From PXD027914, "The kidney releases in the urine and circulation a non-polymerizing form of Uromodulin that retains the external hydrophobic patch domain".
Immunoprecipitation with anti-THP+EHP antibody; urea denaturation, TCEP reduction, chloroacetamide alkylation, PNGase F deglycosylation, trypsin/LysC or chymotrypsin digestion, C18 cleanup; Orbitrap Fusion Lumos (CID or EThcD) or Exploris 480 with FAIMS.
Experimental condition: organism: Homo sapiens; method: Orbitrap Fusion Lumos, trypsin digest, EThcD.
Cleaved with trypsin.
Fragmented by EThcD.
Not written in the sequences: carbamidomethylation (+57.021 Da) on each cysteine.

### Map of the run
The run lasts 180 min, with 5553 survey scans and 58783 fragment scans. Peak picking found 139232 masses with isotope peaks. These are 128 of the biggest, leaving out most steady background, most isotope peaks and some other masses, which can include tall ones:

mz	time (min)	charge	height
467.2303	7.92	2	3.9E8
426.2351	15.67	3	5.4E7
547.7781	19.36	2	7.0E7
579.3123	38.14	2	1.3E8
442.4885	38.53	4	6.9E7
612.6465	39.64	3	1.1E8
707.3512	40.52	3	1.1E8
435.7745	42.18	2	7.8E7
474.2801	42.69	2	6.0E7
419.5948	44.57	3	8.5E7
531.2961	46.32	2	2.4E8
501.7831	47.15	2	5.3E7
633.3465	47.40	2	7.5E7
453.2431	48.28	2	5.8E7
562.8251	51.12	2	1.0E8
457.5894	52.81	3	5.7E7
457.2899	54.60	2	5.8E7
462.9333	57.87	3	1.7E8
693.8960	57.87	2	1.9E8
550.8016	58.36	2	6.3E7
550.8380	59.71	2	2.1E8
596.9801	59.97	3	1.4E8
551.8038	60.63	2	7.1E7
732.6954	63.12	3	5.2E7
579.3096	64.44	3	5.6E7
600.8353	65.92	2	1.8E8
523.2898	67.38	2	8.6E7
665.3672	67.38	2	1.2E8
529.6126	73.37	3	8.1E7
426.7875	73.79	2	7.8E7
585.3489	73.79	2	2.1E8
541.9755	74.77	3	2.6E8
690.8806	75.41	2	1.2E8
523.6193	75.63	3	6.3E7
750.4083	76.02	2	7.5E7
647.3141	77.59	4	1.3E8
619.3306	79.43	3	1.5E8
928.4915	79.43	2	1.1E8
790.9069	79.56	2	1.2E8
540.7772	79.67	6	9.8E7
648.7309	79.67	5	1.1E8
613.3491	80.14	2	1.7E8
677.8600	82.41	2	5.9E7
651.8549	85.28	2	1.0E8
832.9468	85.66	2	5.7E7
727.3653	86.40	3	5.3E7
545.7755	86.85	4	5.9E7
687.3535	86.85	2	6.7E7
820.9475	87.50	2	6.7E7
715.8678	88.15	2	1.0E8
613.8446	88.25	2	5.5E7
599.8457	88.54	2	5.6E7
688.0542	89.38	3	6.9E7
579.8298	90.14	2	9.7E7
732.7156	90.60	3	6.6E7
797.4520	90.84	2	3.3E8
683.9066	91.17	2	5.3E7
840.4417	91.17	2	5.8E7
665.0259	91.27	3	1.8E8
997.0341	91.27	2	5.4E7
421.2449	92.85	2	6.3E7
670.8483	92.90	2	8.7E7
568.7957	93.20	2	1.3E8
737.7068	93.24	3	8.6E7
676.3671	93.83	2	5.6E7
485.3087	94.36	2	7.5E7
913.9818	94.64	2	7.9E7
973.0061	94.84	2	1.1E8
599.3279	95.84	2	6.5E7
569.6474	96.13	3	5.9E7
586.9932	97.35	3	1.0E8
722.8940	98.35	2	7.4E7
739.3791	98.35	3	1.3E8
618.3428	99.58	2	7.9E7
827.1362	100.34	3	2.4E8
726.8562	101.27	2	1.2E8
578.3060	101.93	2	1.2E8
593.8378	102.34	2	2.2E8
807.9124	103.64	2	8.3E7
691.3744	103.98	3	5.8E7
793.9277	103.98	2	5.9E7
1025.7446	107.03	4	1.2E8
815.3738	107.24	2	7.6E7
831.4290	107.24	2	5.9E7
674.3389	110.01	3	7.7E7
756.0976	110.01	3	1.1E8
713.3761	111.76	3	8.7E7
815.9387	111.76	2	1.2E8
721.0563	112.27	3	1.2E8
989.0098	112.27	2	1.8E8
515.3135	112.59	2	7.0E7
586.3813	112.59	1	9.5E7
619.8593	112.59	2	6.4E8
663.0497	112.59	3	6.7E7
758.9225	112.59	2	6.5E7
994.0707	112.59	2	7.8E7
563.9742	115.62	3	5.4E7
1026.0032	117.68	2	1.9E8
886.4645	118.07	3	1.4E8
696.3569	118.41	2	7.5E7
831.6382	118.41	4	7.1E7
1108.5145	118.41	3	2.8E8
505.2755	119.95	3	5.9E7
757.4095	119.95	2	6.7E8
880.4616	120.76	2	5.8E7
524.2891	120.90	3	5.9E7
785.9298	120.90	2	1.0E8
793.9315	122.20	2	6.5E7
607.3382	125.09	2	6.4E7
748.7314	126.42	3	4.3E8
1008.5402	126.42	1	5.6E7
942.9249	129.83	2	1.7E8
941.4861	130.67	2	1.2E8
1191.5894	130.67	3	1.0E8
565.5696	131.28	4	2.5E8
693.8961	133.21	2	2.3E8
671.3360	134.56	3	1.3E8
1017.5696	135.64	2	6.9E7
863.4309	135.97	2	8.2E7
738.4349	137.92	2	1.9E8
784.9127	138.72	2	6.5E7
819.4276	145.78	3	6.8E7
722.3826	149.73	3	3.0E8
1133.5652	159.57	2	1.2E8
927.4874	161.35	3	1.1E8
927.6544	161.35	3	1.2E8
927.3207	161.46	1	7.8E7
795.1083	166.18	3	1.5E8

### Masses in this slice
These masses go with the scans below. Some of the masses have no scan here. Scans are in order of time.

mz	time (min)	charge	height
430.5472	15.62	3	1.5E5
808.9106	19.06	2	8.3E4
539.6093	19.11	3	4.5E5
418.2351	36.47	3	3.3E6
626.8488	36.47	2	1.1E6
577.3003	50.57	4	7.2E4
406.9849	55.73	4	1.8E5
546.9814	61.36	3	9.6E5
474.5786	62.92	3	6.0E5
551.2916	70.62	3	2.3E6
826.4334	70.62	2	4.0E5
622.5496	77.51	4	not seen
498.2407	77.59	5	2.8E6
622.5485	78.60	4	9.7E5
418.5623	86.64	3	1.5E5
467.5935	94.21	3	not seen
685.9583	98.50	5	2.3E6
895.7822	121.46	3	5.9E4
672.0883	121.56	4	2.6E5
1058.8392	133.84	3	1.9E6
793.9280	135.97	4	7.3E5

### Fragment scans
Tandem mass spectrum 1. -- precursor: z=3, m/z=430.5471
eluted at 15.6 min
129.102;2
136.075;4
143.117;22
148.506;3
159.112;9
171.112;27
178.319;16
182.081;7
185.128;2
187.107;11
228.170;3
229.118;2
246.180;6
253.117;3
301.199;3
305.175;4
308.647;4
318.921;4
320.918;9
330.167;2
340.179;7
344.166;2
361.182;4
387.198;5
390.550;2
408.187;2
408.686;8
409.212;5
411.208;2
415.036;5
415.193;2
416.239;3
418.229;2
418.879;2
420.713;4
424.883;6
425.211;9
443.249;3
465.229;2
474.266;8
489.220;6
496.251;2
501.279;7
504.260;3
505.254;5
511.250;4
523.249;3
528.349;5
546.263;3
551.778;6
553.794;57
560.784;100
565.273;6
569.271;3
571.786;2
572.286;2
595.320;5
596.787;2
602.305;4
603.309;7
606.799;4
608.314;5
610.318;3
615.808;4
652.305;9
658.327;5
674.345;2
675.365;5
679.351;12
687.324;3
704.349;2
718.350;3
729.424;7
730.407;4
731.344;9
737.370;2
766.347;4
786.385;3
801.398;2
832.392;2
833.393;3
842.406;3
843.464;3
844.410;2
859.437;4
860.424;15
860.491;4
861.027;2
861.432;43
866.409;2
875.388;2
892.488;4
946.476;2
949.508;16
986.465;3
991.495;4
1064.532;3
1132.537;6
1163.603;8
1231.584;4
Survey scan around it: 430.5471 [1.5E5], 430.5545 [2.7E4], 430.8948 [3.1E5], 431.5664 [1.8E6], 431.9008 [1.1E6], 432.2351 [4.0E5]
Candidate peptides: {"MRAEQAELDAR": "fairly confident"}
What each peak is: y(3) +DAR (361.182); y(4) +L (474.266); y(5) +E (603.309); y(6) +A (674.345); z(6) (658.327); z(7) +Q (786.385); z(9) +AE (986.465); z(10)^2 +R (571.786); b(5)^2 (308.647); b(6) +A (687.324); b(6)^2 (344.166); b(7)^2 +E (408.686); b(8)^2 +L (465.229); c(2) +MR (305.175); c(4) +AE (505.254); c(6) +QA (704.349); c(7) +E (833.393); c(8) +L (946.476); c(10) +DA (1132.537); z(10)^2 iso1 (572.286)

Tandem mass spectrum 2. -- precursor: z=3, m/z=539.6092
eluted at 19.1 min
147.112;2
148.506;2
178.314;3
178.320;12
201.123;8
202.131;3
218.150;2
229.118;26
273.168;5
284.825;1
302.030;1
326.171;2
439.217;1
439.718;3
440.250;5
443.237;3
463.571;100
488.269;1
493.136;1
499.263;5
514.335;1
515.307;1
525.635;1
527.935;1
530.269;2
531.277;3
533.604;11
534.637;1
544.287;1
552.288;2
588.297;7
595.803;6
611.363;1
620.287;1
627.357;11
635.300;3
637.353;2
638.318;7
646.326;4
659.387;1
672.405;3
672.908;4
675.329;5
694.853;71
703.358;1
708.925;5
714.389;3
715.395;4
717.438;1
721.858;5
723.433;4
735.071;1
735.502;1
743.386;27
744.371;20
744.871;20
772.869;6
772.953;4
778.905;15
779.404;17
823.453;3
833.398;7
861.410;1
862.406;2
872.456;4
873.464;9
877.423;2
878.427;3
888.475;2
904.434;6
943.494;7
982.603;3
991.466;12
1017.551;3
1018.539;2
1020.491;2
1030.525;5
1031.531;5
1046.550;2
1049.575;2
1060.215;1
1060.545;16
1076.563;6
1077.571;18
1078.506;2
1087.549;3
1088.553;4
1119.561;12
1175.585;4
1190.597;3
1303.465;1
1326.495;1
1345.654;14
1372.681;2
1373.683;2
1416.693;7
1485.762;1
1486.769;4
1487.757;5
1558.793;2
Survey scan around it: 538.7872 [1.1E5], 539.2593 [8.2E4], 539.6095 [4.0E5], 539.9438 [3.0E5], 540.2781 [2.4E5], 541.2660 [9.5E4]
Candidate peptides: {"DLPTSGSASASKEPAAK": "confident"}
What each peak is: y(1) +K (147.112); y(2) +A (218.150); y(9) (888.475); y(11) +SA (1046.550); y(12)^2 +G (552.288); y(13) +S (1190.597); y(13)^2 (595.803); y(14)^2 +T (646.326); y(15)^2 +P (694.853); y(15)^3 (463.571); z(2) +AK (202.131); z(3) +A (273.168); z(5) +EP (499.263); z(6) +K (627.357); z(7) +S (714.389); z(9) +SA (872.456); z(10) +A (943.494); z(11) +S (1030.525); z(12) +G (1087.549); z(14)^2 +TS (638.318); z(15) +P (1372.681); z(16) +L (1485.762); z(16)^2 (743.386); b(2) +DL (229.118); b(3) +P (326.171); c(5) (531.277); c(6) +G (588.297); c(7) +S (675.329); c(9) +AS (833.398); c(10) +A (904.434); c(11) +S (991.466); c(12) +K (1119.561); c(14) +EP (1345.654); c(15) +A (1416.693); c(16)^2 +A (744.371); z(7)+H (715.395); z(9)+H (873.464); z(11)+H (1031.531); z(12)+H (1088.553); z(13)+H (1175.585); z(15)+H (1373.683); z(16)+H (1486.769); c(4)-H (443.237); c(5)-H (530.269); a(2) (201.123); p-H2O^3 (533.604); c(16)^2 iso1 (744.871)

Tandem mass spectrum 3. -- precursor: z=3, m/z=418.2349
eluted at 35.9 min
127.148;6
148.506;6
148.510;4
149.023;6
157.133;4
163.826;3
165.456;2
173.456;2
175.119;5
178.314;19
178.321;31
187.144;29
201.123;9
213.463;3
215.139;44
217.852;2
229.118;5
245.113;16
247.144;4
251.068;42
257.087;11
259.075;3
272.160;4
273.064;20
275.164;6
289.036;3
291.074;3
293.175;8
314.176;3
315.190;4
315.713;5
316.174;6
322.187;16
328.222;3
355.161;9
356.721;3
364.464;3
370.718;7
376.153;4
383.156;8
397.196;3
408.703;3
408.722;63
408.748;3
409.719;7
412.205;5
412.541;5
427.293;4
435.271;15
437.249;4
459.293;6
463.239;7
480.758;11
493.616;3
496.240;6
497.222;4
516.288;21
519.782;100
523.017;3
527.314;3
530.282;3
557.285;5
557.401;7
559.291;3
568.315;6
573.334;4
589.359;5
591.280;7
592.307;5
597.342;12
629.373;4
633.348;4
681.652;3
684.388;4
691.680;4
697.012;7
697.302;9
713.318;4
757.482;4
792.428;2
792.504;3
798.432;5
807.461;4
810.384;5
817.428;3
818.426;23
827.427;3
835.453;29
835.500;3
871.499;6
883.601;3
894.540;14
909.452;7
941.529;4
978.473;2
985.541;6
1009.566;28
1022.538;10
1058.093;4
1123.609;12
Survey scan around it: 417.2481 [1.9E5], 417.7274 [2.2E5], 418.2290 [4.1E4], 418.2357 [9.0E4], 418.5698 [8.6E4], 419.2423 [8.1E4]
Candidate peptides: {"TILVIAEHDNK": "confident"}
What each peak is: y(6) (713.318); y(8)^2 +VI (463.239); y(9)^2 +L (519.782); z(4) (497.222); z(6) +AE (697.302); z(7) +I (810.384); z(8) +V (909.452); z(9) +L (1022.538); z(10)^2 +I (568.315); b(2) +TI (215.139); b(3) +L (328.222); b(4) +V (427.293); c(5) (557.401); c(7) +AE (757.482); c(8) +H (894.540); c(9) +D (1009.566); c(10) +N (1123.609); a(2) (187.144)

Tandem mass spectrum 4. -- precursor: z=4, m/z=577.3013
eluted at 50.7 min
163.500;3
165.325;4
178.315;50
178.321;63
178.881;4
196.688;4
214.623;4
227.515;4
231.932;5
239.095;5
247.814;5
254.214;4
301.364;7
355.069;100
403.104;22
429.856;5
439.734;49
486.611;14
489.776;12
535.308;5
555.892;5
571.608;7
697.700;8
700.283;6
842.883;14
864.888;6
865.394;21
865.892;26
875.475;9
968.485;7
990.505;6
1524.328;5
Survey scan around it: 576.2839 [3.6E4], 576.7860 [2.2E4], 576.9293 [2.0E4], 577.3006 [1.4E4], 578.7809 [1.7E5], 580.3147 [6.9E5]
Candidate peptides: no peptide assigned

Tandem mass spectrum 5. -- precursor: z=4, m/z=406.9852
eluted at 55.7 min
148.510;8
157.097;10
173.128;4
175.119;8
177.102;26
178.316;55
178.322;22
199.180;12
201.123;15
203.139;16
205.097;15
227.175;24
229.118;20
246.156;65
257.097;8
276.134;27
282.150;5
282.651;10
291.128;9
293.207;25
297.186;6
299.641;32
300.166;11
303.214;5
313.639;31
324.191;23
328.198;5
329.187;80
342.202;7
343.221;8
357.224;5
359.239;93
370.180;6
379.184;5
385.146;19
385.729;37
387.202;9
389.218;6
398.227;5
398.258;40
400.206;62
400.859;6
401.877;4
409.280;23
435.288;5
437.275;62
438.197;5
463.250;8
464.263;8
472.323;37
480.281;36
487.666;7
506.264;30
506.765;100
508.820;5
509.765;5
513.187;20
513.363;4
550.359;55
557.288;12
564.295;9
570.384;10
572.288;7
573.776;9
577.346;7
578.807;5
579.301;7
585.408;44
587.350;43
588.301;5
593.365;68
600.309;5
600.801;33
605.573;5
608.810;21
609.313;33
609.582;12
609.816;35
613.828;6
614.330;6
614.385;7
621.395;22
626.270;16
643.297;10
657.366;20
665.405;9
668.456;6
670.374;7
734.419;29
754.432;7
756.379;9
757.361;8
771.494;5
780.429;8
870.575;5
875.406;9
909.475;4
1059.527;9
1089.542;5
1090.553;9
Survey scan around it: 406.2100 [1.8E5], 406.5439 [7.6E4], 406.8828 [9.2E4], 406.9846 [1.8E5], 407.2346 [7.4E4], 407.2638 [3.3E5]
Candidate peptides: {"HDDKPFTVVGILKR": "fairly confident"}
What each peak is: y(1) +R (175.119); y(2) +K (303.214); z(4) (513.363); z(5) +G (570.384); z(8)^2 +TVV (435.288); z(9)^2 +F (508.820); z(11)^2 +KP (621.395); c(3) +HDD (385.146); c(6) +KPF (757.361); c(6)^2 (379.184); c(10)^2 (557.288); c(11)^2 +I (613.828); c(12)^2 +L (670.374); c(13)^2 +K (734.419); z(8)+H (870.575); c(11)^2 iso1 (614.330)

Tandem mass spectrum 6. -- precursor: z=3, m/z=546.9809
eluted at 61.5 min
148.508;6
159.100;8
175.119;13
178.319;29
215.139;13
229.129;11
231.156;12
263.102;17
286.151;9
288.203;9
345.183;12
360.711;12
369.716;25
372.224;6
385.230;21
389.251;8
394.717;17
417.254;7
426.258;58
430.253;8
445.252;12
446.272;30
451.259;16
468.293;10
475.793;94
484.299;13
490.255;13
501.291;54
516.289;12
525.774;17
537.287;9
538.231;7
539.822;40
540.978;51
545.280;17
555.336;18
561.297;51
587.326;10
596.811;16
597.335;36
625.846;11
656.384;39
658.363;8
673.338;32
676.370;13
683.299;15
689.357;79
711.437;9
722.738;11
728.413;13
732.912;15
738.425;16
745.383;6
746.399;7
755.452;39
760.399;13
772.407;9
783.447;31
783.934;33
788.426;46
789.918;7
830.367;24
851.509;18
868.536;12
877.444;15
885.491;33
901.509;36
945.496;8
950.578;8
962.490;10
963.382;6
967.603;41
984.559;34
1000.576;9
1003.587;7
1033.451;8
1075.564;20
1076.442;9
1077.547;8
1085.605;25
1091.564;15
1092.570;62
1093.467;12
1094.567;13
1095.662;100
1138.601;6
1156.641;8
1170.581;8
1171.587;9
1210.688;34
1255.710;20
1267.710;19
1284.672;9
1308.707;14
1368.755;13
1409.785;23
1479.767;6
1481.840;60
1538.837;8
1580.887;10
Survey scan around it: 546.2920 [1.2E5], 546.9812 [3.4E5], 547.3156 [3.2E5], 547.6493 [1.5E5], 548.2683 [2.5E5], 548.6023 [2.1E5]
Candidate peptides: {"GRGPVATVLVQDGTLR": "confident"}
What each peak is: y(1) +R (175.119); y(2) +L (288.203); y(3) +T (389.251); y(4) +G (446.272); y(5) +D (561.297); y(6) +Q (689.357); y(6)^2 (345.183); y(7) +V (788.426); y(7)^2 (394.717); y(8) +L (901.509); y(8)^2 (451.259); y(9) +V (1000.576); z(1) +R (159.100); z(4) +GTL (430.253); z(5) +D (545.280); z(6) +Q (673.338); z(7) +V (772.407); z(8) +L (885.491); z(9) +V (984.559); z(10) +T (1085.605); z(11) +A (1156.641); z(12) +V (1255.710); z(14) +GP (1409.785); z(15)^2 +R (783.447); b(8) (738.425); b(8)^2 (369.716); b(9) +L (851.509); b(9)^2 (426.258); b(10) +V (950.578); b(10)^2 (475.793); b(11)^2 +Q (539.822); b(12)^2 +D (597.335); b(13)^2 +G (625.846); b(14)^2 +T (676.370); b(15)^2 +L (732.912); c(2) +GR (231.156); c(4) +GP (385.230); c(5) +V (484.299); c(6) +A (555.336); c(7) +T (656.384); c(8) +V (755.452); c(9) +L (868.536); c(10) +V (967.603); c(11) +Q (1095.662); c(12) +D (1210.688); c(13) +G (1267.710); c(14) +T (1368.755); c(15) +L (1481.840); y(3)-NH3 (372.224); b(8)-H2O^2 (360.711); b(9)-H2O^2 (417.254); p-H2O^3 (540.978); int TL (215.139)

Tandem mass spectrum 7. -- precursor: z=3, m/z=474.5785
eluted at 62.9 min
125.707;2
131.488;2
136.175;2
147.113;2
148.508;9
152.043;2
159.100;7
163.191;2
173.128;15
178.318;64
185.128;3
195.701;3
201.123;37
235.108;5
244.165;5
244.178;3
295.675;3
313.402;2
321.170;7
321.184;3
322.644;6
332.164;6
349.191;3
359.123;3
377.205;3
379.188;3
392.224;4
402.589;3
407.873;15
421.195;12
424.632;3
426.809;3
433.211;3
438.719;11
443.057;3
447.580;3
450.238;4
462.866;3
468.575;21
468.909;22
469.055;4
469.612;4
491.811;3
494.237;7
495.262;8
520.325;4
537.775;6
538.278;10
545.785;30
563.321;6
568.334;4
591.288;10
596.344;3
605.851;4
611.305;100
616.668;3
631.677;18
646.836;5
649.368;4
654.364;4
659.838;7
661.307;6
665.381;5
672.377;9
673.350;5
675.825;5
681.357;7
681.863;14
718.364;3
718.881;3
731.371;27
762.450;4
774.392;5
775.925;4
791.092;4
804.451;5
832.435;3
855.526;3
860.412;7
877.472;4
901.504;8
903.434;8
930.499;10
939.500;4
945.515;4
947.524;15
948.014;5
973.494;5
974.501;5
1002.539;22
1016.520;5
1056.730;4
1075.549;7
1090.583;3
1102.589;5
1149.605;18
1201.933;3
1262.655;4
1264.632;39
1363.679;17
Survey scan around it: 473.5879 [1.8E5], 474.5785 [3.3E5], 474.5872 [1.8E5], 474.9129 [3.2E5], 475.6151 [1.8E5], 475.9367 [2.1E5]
Candidate peptides: {"SLMTLERPGFDR": "confident"}
What each peak is: y(4) (494.237); y(5) +P (591.288); y(7)^2 +ER (438.719); y(8)^2 +L (495.262); y(9)^2 +T (545.785); y(10)^2 +M (611.305); y(10)^3 (407.873); z(1) +R (159.100); z(3) +FD (421.195); z(6) +RPG (731.371); z(7) +E (860.412); z(8) +L (973.494); z(9)^2 +T (537.775); z(11)^2 +LM (659.838); b(2) +SL (201.123); b(3) +M (332.164); b(4) +T (433.211); c(3) +SLM (349.191); c(4) +T (450.238); c(5) +L (563.321); c(8) +ERP (945.515); c(9) +G (1002.539); c(10) +F (1149.605); c(11) +D (1264.632); z(8)+H (974.501); z(9)+H (1075.549); a(2) (173.128); p-H2O^3 (468.575); p-H2O^3 iso1 (468.909)

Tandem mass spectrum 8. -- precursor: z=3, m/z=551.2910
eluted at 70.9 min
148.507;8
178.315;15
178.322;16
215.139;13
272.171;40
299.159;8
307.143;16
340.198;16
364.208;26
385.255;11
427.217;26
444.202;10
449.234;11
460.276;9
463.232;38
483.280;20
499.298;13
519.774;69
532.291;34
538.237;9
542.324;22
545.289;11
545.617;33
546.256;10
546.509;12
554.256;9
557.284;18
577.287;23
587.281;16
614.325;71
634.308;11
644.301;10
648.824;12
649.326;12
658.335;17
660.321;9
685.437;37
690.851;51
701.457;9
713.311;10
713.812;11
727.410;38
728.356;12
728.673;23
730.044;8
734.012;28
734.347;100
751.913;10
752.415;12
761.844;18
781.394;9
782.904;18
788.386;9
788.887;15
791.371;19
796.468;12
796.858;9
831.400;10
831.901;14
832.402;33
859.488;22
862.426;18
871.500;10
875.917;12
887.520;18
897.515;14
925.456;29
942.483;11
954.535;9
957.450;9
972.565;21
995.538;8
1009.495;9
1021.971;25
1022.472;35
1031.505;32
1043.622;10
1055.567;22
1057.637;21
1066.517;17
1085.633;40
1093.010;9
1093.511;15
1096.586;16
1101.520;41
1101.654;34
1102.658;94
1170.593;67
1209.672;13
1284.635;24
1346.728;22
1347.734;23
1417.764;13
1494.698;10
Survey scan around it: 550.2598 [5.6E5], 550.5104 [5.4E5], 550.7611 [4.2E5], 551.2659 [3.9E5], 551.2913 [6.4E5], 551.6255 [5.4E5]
Candidate peptides: {"AM[Oxidation]AHITGGGLLDNIPR": "confident"}
What each peak is: y(2) +PR (272.171); y(3) +I (385.255); y(4) +N (499.298); y(5) +D (614.325); y(6) +L (727.410); y(6)^2 (364.208); y(8) +GL (897.515); y(9) +G (954.535); z(4) (483.280); z(10) (995.538); z(11) +T (1096.586); z(12) +I (1209.672); z(13) +H (1346.728); z(14) +A (1417.764); z(15)^2 +M[Oxidation] (782.904); b(10) (925.456); b(10)^2 (463.232); b(11)^2 +L (519.774); b(12)^2 +D (577.287); b(13)^2 +N (634.308); b(14)^2 +I (690.851); c(3) +AM[Oxidation]A (307.143); c(4) +H (444.202); c(5) +I (557.284); c(6) +T (658.335); c(10) (942.483); c(11) +L (1055.567); c(12) +D (1170.593); c(13) +N (1284.635); z(13)+H (1347.734); p-H2O^3 (545.289); p-NH3^3 (545.617)

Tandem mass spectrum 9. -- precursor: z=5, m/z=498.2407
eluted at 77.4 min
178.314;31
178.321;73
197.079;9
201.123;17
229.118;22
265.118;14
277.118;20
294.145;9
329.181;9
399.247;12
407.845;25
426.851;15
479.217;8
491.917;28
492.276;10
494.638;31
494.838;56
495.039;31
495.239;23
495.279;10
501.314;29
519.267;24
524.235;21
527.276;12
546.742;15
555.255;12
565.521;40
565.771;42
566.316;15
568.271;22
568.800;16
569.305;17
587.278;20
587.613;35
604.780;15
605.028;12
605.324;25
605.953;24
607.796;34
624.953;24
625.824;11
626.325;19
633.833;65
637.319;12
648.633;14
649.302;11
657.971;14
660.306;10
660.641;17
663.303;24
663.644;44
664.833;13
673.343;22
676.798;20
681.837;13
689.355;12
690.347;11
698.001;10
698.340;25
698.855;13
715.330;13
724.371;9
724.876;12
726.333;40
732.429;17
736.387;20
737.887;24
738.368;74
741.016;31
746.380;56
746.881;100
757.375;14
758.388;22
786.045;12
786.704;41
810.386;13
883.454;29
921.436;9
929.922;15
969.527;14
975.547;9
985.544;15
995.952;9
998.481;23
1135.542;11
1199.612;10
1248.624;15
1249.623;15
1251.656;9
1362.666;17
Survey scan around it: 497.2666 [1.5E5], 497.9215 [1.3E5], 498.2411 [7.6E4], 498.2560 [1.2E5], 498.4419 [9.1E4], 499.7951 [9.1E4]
Candidate peptides: {"DLVRDEGFCEGGVNIHYLEHK": "confident"}
What each peak is: y(5) (689.355); y(8)^2 +NIH (527.276); y(10)^2 +GV (605.324); y(11)^2 +G (633.833); y(14)^3 +FCE (568.271); y(15)^3 +G (587.278); z(5) (673.343); z(8)^2 +NIH (519.267); z(9)^2 +V (568.800); z(11)^2 +GG (625.824); z(12)^2 +E (690.347); z(16)^3 (624.953); z(18)^3 +RD (715.330); z(20)^3 +LV (786.045); b(2) +DL (229.118); b(9)^2 (546.742); c(4) (501.314); c(9)^2 (555.255); c(12)^2 +EGG (676.798); c(13)^2 +V (726.333); c(16)^3 +NIH (605.953); c(17)^3 +Y (660.306); c(18)^3 +L (698.001); c(19)^3 +E (741.016); c(20)^3 +H (786.704); y(11)-NH3 (1249.623); a(2) (201.123); p-H2O^5 (494.638); p-NH3^5 (494.838); p-NH3^5 iso1 (495.039); p-NH3^5 iso2 (495.239); z(9)^2 iso1 (569.305); y(15)^3 iso1 (587.613); c(17)^3 iso1 (660.641)

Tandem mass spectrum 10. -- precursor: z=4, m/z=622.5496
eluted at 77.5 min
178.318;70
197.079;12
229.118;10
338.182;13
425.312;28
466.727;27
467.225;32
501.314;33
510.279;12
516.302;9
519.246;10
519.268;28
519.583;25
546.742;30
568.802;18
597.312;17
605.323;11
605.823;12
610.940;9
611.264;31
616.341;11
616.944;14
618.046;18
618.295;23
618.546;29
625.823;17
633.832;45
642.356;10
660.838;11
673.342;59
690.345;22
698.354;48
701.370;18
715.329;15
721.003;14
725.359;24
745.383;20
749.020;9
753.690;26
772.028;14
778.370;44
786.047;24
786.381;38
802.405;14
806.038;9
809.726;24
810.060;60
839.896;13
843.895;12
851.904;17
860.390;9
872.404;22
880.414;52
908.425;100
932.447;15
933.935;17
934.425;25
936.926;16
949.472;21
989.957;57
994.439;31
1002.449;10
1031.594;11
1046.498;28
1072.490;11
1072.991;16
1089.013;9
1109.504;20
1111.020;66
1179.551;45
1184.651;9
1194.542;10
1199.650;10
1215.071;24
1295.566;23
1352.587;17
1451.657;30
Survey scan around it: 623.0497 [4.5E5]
Same neutral mass as scan 9, in a different charge state and at about the same time. Recurring here: scan 9's y(11)^2, z(5), z(8)^2, z(9)^2, z(11)^2, z(12)^2, z(18)^3 and z(20)^3.
Candidate peptides: {"DLVRDEGFCEGGVNIHYLEHK": "confident"}
What each peak is: y(10)^2 (605.323); y(11)^2 +G (633.832); y(12)^2 +E (698.354); y(13)^2 +C (778.370); y(13)^3 (519.246); y(14)^2 +F (851.904); y(15)^2 +G (880.414); y(17)^2 +DE (1002.449); y(19)^3 +VR (753.690); z(4) (510.279); z(5) +Y (673.342); z(8)^2 +NIH (519.268); z(9)^2 +V (568.802); z(10)^2 +G (597.312); z(11)^2 +G (625.823); z(12)^2 +E (690.345); z(14)^2 +FC (843.895); z(15)^2 +G (872.404); z(16)^2 +E (936.926); z(17)^2 +D (994.439); z(18)^2 +R (1072.490); z(18)^3 (715.329); z(20)^3 +LV (786.047); b(2) +DL (229.118); b(8) (932.447); b(8)^2 (466.727); b(9)^2 +C (546.742); b(10)^2 +E (611.264); c(4) (501.314); c(5) +D (616.341); c(6) +E (745.383); c(7) +G (802.405); c(8) +F (949.472); c(9) +C (1109.504); c(11) +EG (1295.566); c(12) +G (1352.587); c(13) +V (1451.657); c(15)^2 +NI (839.896); c(16)^2 +H (908.425); c(17)^2 +Y (989.957); c(18)^2 +L (1046.498); c(19)^2 +E (1111.020); c(20)^2 +H (1179.551); p-H2O^4 (618.046); p-NH3^4 (618.295); b(8)^2 iso1 (467.225); y(10)^2 iso1 (605.823); p-NH3^4 iso1 (618.546); z(20)^3 iso1 (786.381); z(18)^2 iso1 (1072.991)

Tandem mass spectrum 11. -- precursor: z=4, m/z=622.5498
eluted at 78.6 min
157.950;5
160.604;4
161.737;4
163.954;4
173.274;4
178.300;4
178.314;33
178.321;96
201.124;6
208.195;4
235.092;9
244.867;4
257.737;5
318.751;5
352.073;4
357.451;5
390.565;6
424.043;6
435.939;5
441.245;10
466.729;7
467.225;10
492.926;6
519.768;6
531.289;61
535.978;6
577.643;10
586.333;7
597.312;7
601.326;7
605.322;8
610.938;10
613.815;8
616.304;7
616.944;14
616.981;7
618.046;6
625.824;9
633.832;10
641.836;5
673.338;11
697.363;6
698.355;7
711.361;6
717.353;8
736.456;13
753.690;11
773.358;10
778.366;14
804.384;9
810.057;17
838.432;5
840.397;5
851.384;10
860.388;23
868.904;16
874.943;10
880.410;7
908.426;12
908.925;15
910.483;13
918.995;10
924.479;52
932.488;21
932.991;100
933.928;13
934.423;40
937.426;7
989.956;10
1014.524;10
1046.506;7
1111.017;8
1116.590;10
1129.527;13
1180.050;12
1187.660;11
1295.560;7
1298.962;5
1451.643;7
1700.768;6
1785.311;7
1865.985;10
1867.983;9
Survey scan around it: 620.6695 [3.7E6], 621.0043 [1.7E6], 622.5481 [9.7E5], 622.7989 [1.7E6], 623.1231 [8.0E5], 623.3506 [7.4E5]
The same precursor as scan 10. Recurring here: that scan's y(11)^2, y(12)^2, y(13)^2, y(15)^2, y(19)^3, z(5), z(10)^2 and z(11)^2.
Candidate peptides: {"DLVRDEGFCEGGVNIHYLEHK": "fairly confident"}
What each peak is: y(10)^2 (605.322); y(11)^2 +G (633.832); y(12)^2 +E (698.355); y(13)^2 +C (778.366); y(15)^2 +GF (880.410); y(19)^3 (753.690); z(5) (673.338); z(10)^2 (597.312); z(11)^2 +G (625.824); b(8)^2 (466.729); c(11) (1295.560); c(13) +GV (1451.643); c(16)^2 +NIH (908.426); c(17)^2 +Y (989.956); c(18)^2 +L (1046.506); c(19)^2 +E (1111.017); a(2) (201.124); p-H2O^4 (618.046); c(16)^2 iso1 (908.925)

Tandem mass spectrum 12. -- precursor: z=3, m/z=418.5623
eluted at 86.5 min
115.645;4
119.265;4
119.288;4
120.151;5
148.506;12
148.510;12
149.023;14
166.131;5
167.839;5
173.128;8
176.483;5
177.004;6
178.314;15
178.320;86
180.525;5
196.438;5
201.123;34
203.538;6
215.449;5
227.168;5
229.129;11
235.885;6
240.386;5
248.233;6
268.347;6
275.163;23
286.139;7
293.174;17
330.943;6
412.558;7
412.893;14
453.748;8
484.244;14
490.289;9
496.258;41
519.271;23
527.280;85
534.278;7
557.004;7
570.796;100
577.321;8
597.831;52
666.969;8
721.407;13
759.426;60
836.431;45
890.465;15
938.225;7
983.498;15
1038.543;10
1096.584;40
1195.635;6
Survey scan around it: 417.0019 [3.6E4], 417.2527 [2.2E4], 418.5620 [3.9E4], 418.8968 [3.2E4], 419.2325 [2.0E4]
Candidate peptides: {"ISFMKPDFLR": "confident"}
What each peak is: y(7)^2 (453.748); y(8)^2 +F (527.280); y(9)^2 +S (570.796); z(4) (534.278); z(6) +KP (759.426); z(7) +M (890.465); z(8)^2 +F (519.271); b(2) +IS (201.123); c(4) (496.258); c(6) +KP (721.407); c(7) +D (836.431); c(8) +F (983.498); c(9) +L (1096.584); z(8)+H (1038.543); a(2) (173.128); p-H2O^3 (412.558)

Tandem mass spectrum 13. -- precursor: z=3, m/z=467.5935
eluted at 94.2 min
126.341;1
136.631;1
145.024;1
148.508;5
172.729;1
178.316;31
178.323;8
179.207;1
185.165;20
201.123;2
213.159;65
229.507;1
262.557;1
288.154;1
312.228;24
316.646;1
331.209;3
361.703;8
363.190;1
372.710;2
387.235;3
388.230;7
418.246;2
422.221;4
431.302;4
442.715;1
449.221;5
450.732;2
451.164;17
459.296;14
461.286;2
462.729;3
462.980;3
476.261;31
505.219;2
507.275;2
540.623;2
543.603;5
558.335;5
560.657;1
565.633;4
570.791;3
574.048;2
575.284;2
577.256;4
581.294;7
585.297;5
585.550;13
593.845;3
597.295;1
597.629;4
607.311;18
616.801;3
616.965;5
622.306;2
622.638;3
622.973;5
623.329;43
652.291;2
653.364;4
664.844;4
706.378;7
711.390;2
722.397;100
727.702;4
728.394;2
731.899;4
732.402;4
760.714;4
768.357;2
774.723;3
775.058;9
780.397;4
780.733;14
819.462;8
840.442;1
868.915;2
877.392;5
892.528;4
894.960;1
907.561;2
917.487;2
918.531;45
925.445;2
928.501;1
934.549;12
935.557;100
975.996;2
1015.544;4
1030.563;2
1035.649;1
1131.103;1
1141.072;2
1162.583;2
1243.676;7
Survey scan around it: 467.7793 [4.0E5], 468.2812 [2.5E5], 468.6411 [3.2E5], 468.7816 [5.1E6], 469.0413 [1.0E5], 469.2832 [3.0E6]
Candidate peptides: {"QLQSSLWGLGGVR": "fairly confident"}
What each peak is: y(3) +GVR (331.209); y(4) +G (388.230); y(6) +GL (558.335); y(7)^2 +W (372.710); z(7) (728.394); z(9) +SL (928.501); z(10) +S (1015.544); c(3) +QLQ (387.235); c(8) (917.487); c(9) +L (1030.563); c(12) +GGV (1243.676); y(10)-H2O^2 (507.275)

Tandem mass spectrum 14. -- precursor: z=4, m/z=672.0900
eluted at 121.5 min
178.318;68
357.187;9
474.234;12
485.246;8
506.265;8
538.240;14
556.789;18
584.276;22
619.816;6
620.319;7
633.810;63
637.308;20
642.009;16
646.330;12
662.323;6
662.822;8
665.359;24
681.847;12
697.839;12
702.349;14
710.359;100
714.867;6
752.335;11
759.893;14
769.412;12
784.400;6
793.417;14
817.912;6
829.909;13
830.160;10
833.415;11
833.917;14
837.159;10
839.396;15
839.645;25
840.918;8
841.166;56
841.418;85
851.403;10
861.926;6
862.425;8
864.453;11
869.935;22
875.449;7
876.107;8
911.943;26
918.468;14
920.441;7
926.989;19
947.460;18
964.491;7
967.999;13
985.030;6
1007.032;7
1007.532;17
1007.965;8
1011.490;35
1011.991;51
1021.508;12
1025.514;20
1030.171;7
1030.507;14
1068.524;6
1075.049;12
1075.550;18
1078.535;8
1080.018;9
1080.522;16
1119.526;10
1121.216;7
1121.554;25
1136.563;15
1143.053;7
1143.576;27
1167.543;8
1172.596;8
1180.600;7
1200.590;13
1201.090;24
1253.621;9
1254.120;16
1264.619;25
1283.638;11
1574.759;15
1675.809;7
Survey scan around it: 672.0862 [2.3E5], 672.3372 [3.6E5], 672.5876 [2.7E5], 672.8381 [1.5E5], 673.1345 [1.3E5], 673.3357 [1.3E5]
Candidate peptides: {"YYGHVDVLGYVGAYTFAQHLQQR": "fairly confident"}
What each peak is: y(10)^2 (646.330); y(11)^2 +A (681.847); y(12)^2 +G (710.359); y(13)^2 +V (759.893); y(14)^2 +Y (841.418); y(15)^2 +G (869.935); z(5) (665.359); z(6) +Q (793.417); z(7) +A (864.453); z(8)^2 +F (506.265); z(9)^2 +T (556.789); z(12)^2 +GAY (702.349); z(14)^2 +YV (833.415); z(15)^2 +G (861.926); z(16)^2 +L (918.468); z(17)^2 +V (967.999); z(18)^2 +D (1025.514); z(19)^2 +V (1075.049); z(20)^2 +H (1143.576); z(22)^2 +YG (1253.621); b(8) (947.460); b(8)^2 (474.234); b(10) +GY (1167.543); b(10)^2 (584.276); b(11)^2 +V (633.810); b(12)^2 +G (662.323); b(13)^2 +A (697.839); c(4) (538.240); c(5) +V (637.308); c(6) +D (752.335); c(7) +V (851.403); c(8) +L (964.491); c(9) +G (1021.508); c(11) +YV (1283.638); c(14) +GAY (1574.759); c(15) +T (1675.809); c(16)^2 +F (911.943); c(18)^2 +AQ (1011.490); c(19)^2 +H (1080.018); c(20)^2 +L (1136.563); c(21)^2 +Q (1200.590); c(22)^2 +Q (1264.619); b(20)-NH3^2 (1119.526); b(12)^2 iso1 (662.822); z(14)^2 iso1 (833.917); z(15)^2 iso1 (862.425); c(18)^2 iso1 (1011.991); z(19)^2 iso1 (1075.550); c(19)^2 iso1 (1080.522); c(21)^2 iso1 (1201.090); z(22)^2 iso1 (1254.120)

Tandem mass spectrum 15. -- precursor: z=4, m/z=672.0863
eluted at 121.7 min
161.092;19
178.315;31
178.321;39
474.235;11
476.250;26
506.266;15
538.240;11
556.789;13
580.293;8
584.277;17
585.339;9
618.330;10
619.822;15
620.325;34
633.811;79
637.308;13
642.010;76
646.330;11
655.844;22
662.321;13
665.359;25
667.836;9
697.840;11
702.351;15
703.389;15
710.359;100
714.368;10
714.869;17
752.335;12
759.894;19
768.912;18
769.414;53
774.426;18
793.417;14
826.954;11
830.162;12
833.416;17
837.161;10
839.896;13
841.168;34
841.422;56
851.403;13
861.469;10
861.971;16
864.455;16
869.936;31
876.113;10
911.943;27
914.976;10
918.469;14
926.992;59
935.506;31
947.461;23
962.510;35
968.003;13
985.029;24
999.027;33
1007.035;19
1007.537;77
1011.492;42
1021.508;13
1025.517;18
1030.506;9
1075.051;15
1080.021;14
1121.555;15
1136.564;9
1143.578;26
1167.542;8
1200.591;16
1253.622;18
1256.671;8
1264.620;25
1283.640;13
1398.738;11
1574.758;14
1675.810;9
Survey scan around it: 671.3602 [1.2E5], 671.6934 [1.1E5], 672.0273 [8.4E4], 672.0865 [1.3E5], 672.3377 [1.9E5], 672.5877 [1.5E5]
Same precursor as scan 14 and at about the same time. Recurring here: scan 14's z(12)^2, z(14)^2, z(16)^2, z(17)^2, z(18)^2, z(19)^2, z(20)^2 and z(22)^2.
Candidate peptides: {"YYGHVDVLGYVGAYTFAQHLQQR": "confident"}
What each peak is: y(10)^2 (646.330); y(12)^2 +GA (710.359); y(13)^2 +V (759.894); y(14)^2 +Y (841.422); y(15)^2 +G (869.936); y(15)^3 (580.293); z(5) (665.359); z(6) +Q (793.417); z(7) +A (864.455); z(8)^2 +F (506.266); z(9)^2 +T (556.789); z(12)^2 +GAY (702.351); z(14)^2 +YV (833.416); z(16)^2 +LG (918.469); z(17)^2 +V (968.003); z(18)^2 +D (1025.517); z(19)^2 +V (1075.051); z(20)^2 +H (1143.578); z(22)^2 +YG (1253.622); b(8) (947.461); b(8)^2 (474.235); b(10) +GY (1167.542); b(10)^2 (584.277); b(11)^2 +V (633.811); b(12)^2 +G (662.321); b(13)^2 +A (697.840); c(4) (538.240); c(5) +V (637.308); c(6) +D (752.335); c(7) +V (851.403); c(9) +LG (1021.508); c(11) +YV (1283.640); c(14) +GAY (1574.758); c(15) +T (1675.810); c(16)^2 +F (911.943); c(18)^2 +AQ (1011.492); c(19)^2 +H (1080.021); c(20)^2 +L (1136.564); c(21)^2 +Q (1200.591); c(22)^2 +Q (1264.620)

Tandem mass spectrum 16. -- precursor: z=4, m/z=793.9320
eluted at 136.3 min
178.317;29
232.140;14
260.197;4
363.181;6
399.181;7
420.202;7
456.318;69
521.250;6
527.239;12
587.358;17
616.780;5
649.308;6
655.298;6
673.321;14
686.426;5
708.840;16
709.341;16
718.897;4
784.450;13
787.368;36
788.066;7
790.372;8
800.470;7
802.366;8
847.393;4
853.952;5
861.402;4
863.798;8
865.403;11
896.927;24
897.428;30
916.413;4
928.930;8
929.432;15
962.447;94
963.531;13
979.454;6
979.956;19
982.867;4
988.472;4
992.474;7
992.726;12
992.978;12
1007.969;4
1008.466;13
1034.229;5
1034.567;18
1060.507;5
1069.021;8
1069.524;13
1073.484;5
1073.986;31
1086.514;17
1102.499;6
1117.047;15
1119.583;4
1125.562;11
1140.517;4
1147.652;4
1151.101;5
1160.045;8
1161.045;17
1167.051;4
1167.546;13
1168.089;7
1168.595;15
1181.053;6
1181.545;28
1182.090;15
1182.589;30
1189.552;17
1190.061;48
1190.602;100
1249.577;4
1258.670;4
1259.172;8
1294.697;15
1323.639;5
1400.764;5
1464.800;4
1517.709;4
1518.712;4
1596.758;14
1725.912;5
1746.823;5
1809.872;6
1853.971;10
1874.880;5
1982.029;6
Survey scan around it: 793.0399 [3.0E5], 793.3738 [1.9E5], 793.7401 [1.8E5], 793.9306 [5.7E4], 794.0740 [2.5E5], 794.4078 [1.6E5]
Candidate peptides: {"VEELIGAPIDIISTGPDRNETIVLRHPFA": "tentative"}
What each peak is: y(24)^3 (863.798); z(12)^2 (718.897); z(23)^2 (1258.670); z(27)^2 (1464.800); c(21)^2 (1119.583); c(28)^3 (1034.229); z(23)^2 iso1 (1259.172)
Probable second peptide in the scan: M[Oxidation]PHQAGFNLGYIAYNVMPVIK (3+), giving y(2) (260.197); y(4) (456.318); y(5) (587.358); y(6) (686.426); y(7) (800.470); y(8) (963.531); y(9) (1034.567); y(10) (1147.652)

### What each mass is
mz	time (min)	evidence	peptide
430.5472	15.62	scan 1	MRAEQAELDAR
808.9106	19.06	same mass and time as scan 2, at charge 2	DLPTSGSASASKEPAAK
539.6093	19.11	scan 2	DLPTSGSASASKEPAAK
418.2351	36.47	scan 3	TILVIAEHDNK
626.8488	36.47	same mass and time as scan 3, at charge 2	TILVIAEHDNK
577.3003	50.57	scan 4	unassigned
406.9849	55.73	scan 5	HDDKPFTVVGILKR
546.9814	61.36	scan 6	GRGPVATVLVQDGTLR
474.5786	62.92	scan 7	SLMTLERPGFDR
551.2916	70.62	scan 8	AM[Oxidation]AHITGGGLLDNIPR
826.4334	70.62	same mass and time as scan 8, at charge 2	AM[Oxidation]AHITGGGLLDNIPR
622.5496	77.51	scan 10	DLVRDEGFCEGGVNIHYLEHK
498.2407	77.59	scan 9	DLVRDEGFCEGGVNIHYLEHK
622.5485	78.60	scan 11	DLVRDEGFCEGGVNIHYLEHK
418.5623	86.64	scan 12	ISFMKPDFLR
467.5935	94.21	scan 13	QLQSSLWGLGGVR
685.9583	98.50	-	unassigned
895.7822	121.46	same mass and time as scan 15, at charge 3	YYGHVDVLGYVGAYTFAQHLQQR
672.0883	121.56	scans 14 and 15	YYGHVDVLGYVGAYTFAQHLQQR
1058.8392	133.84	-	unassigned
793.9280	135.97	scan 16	VEELIGAPIDIISTGPDRNETIVLRHPFA (uncertain)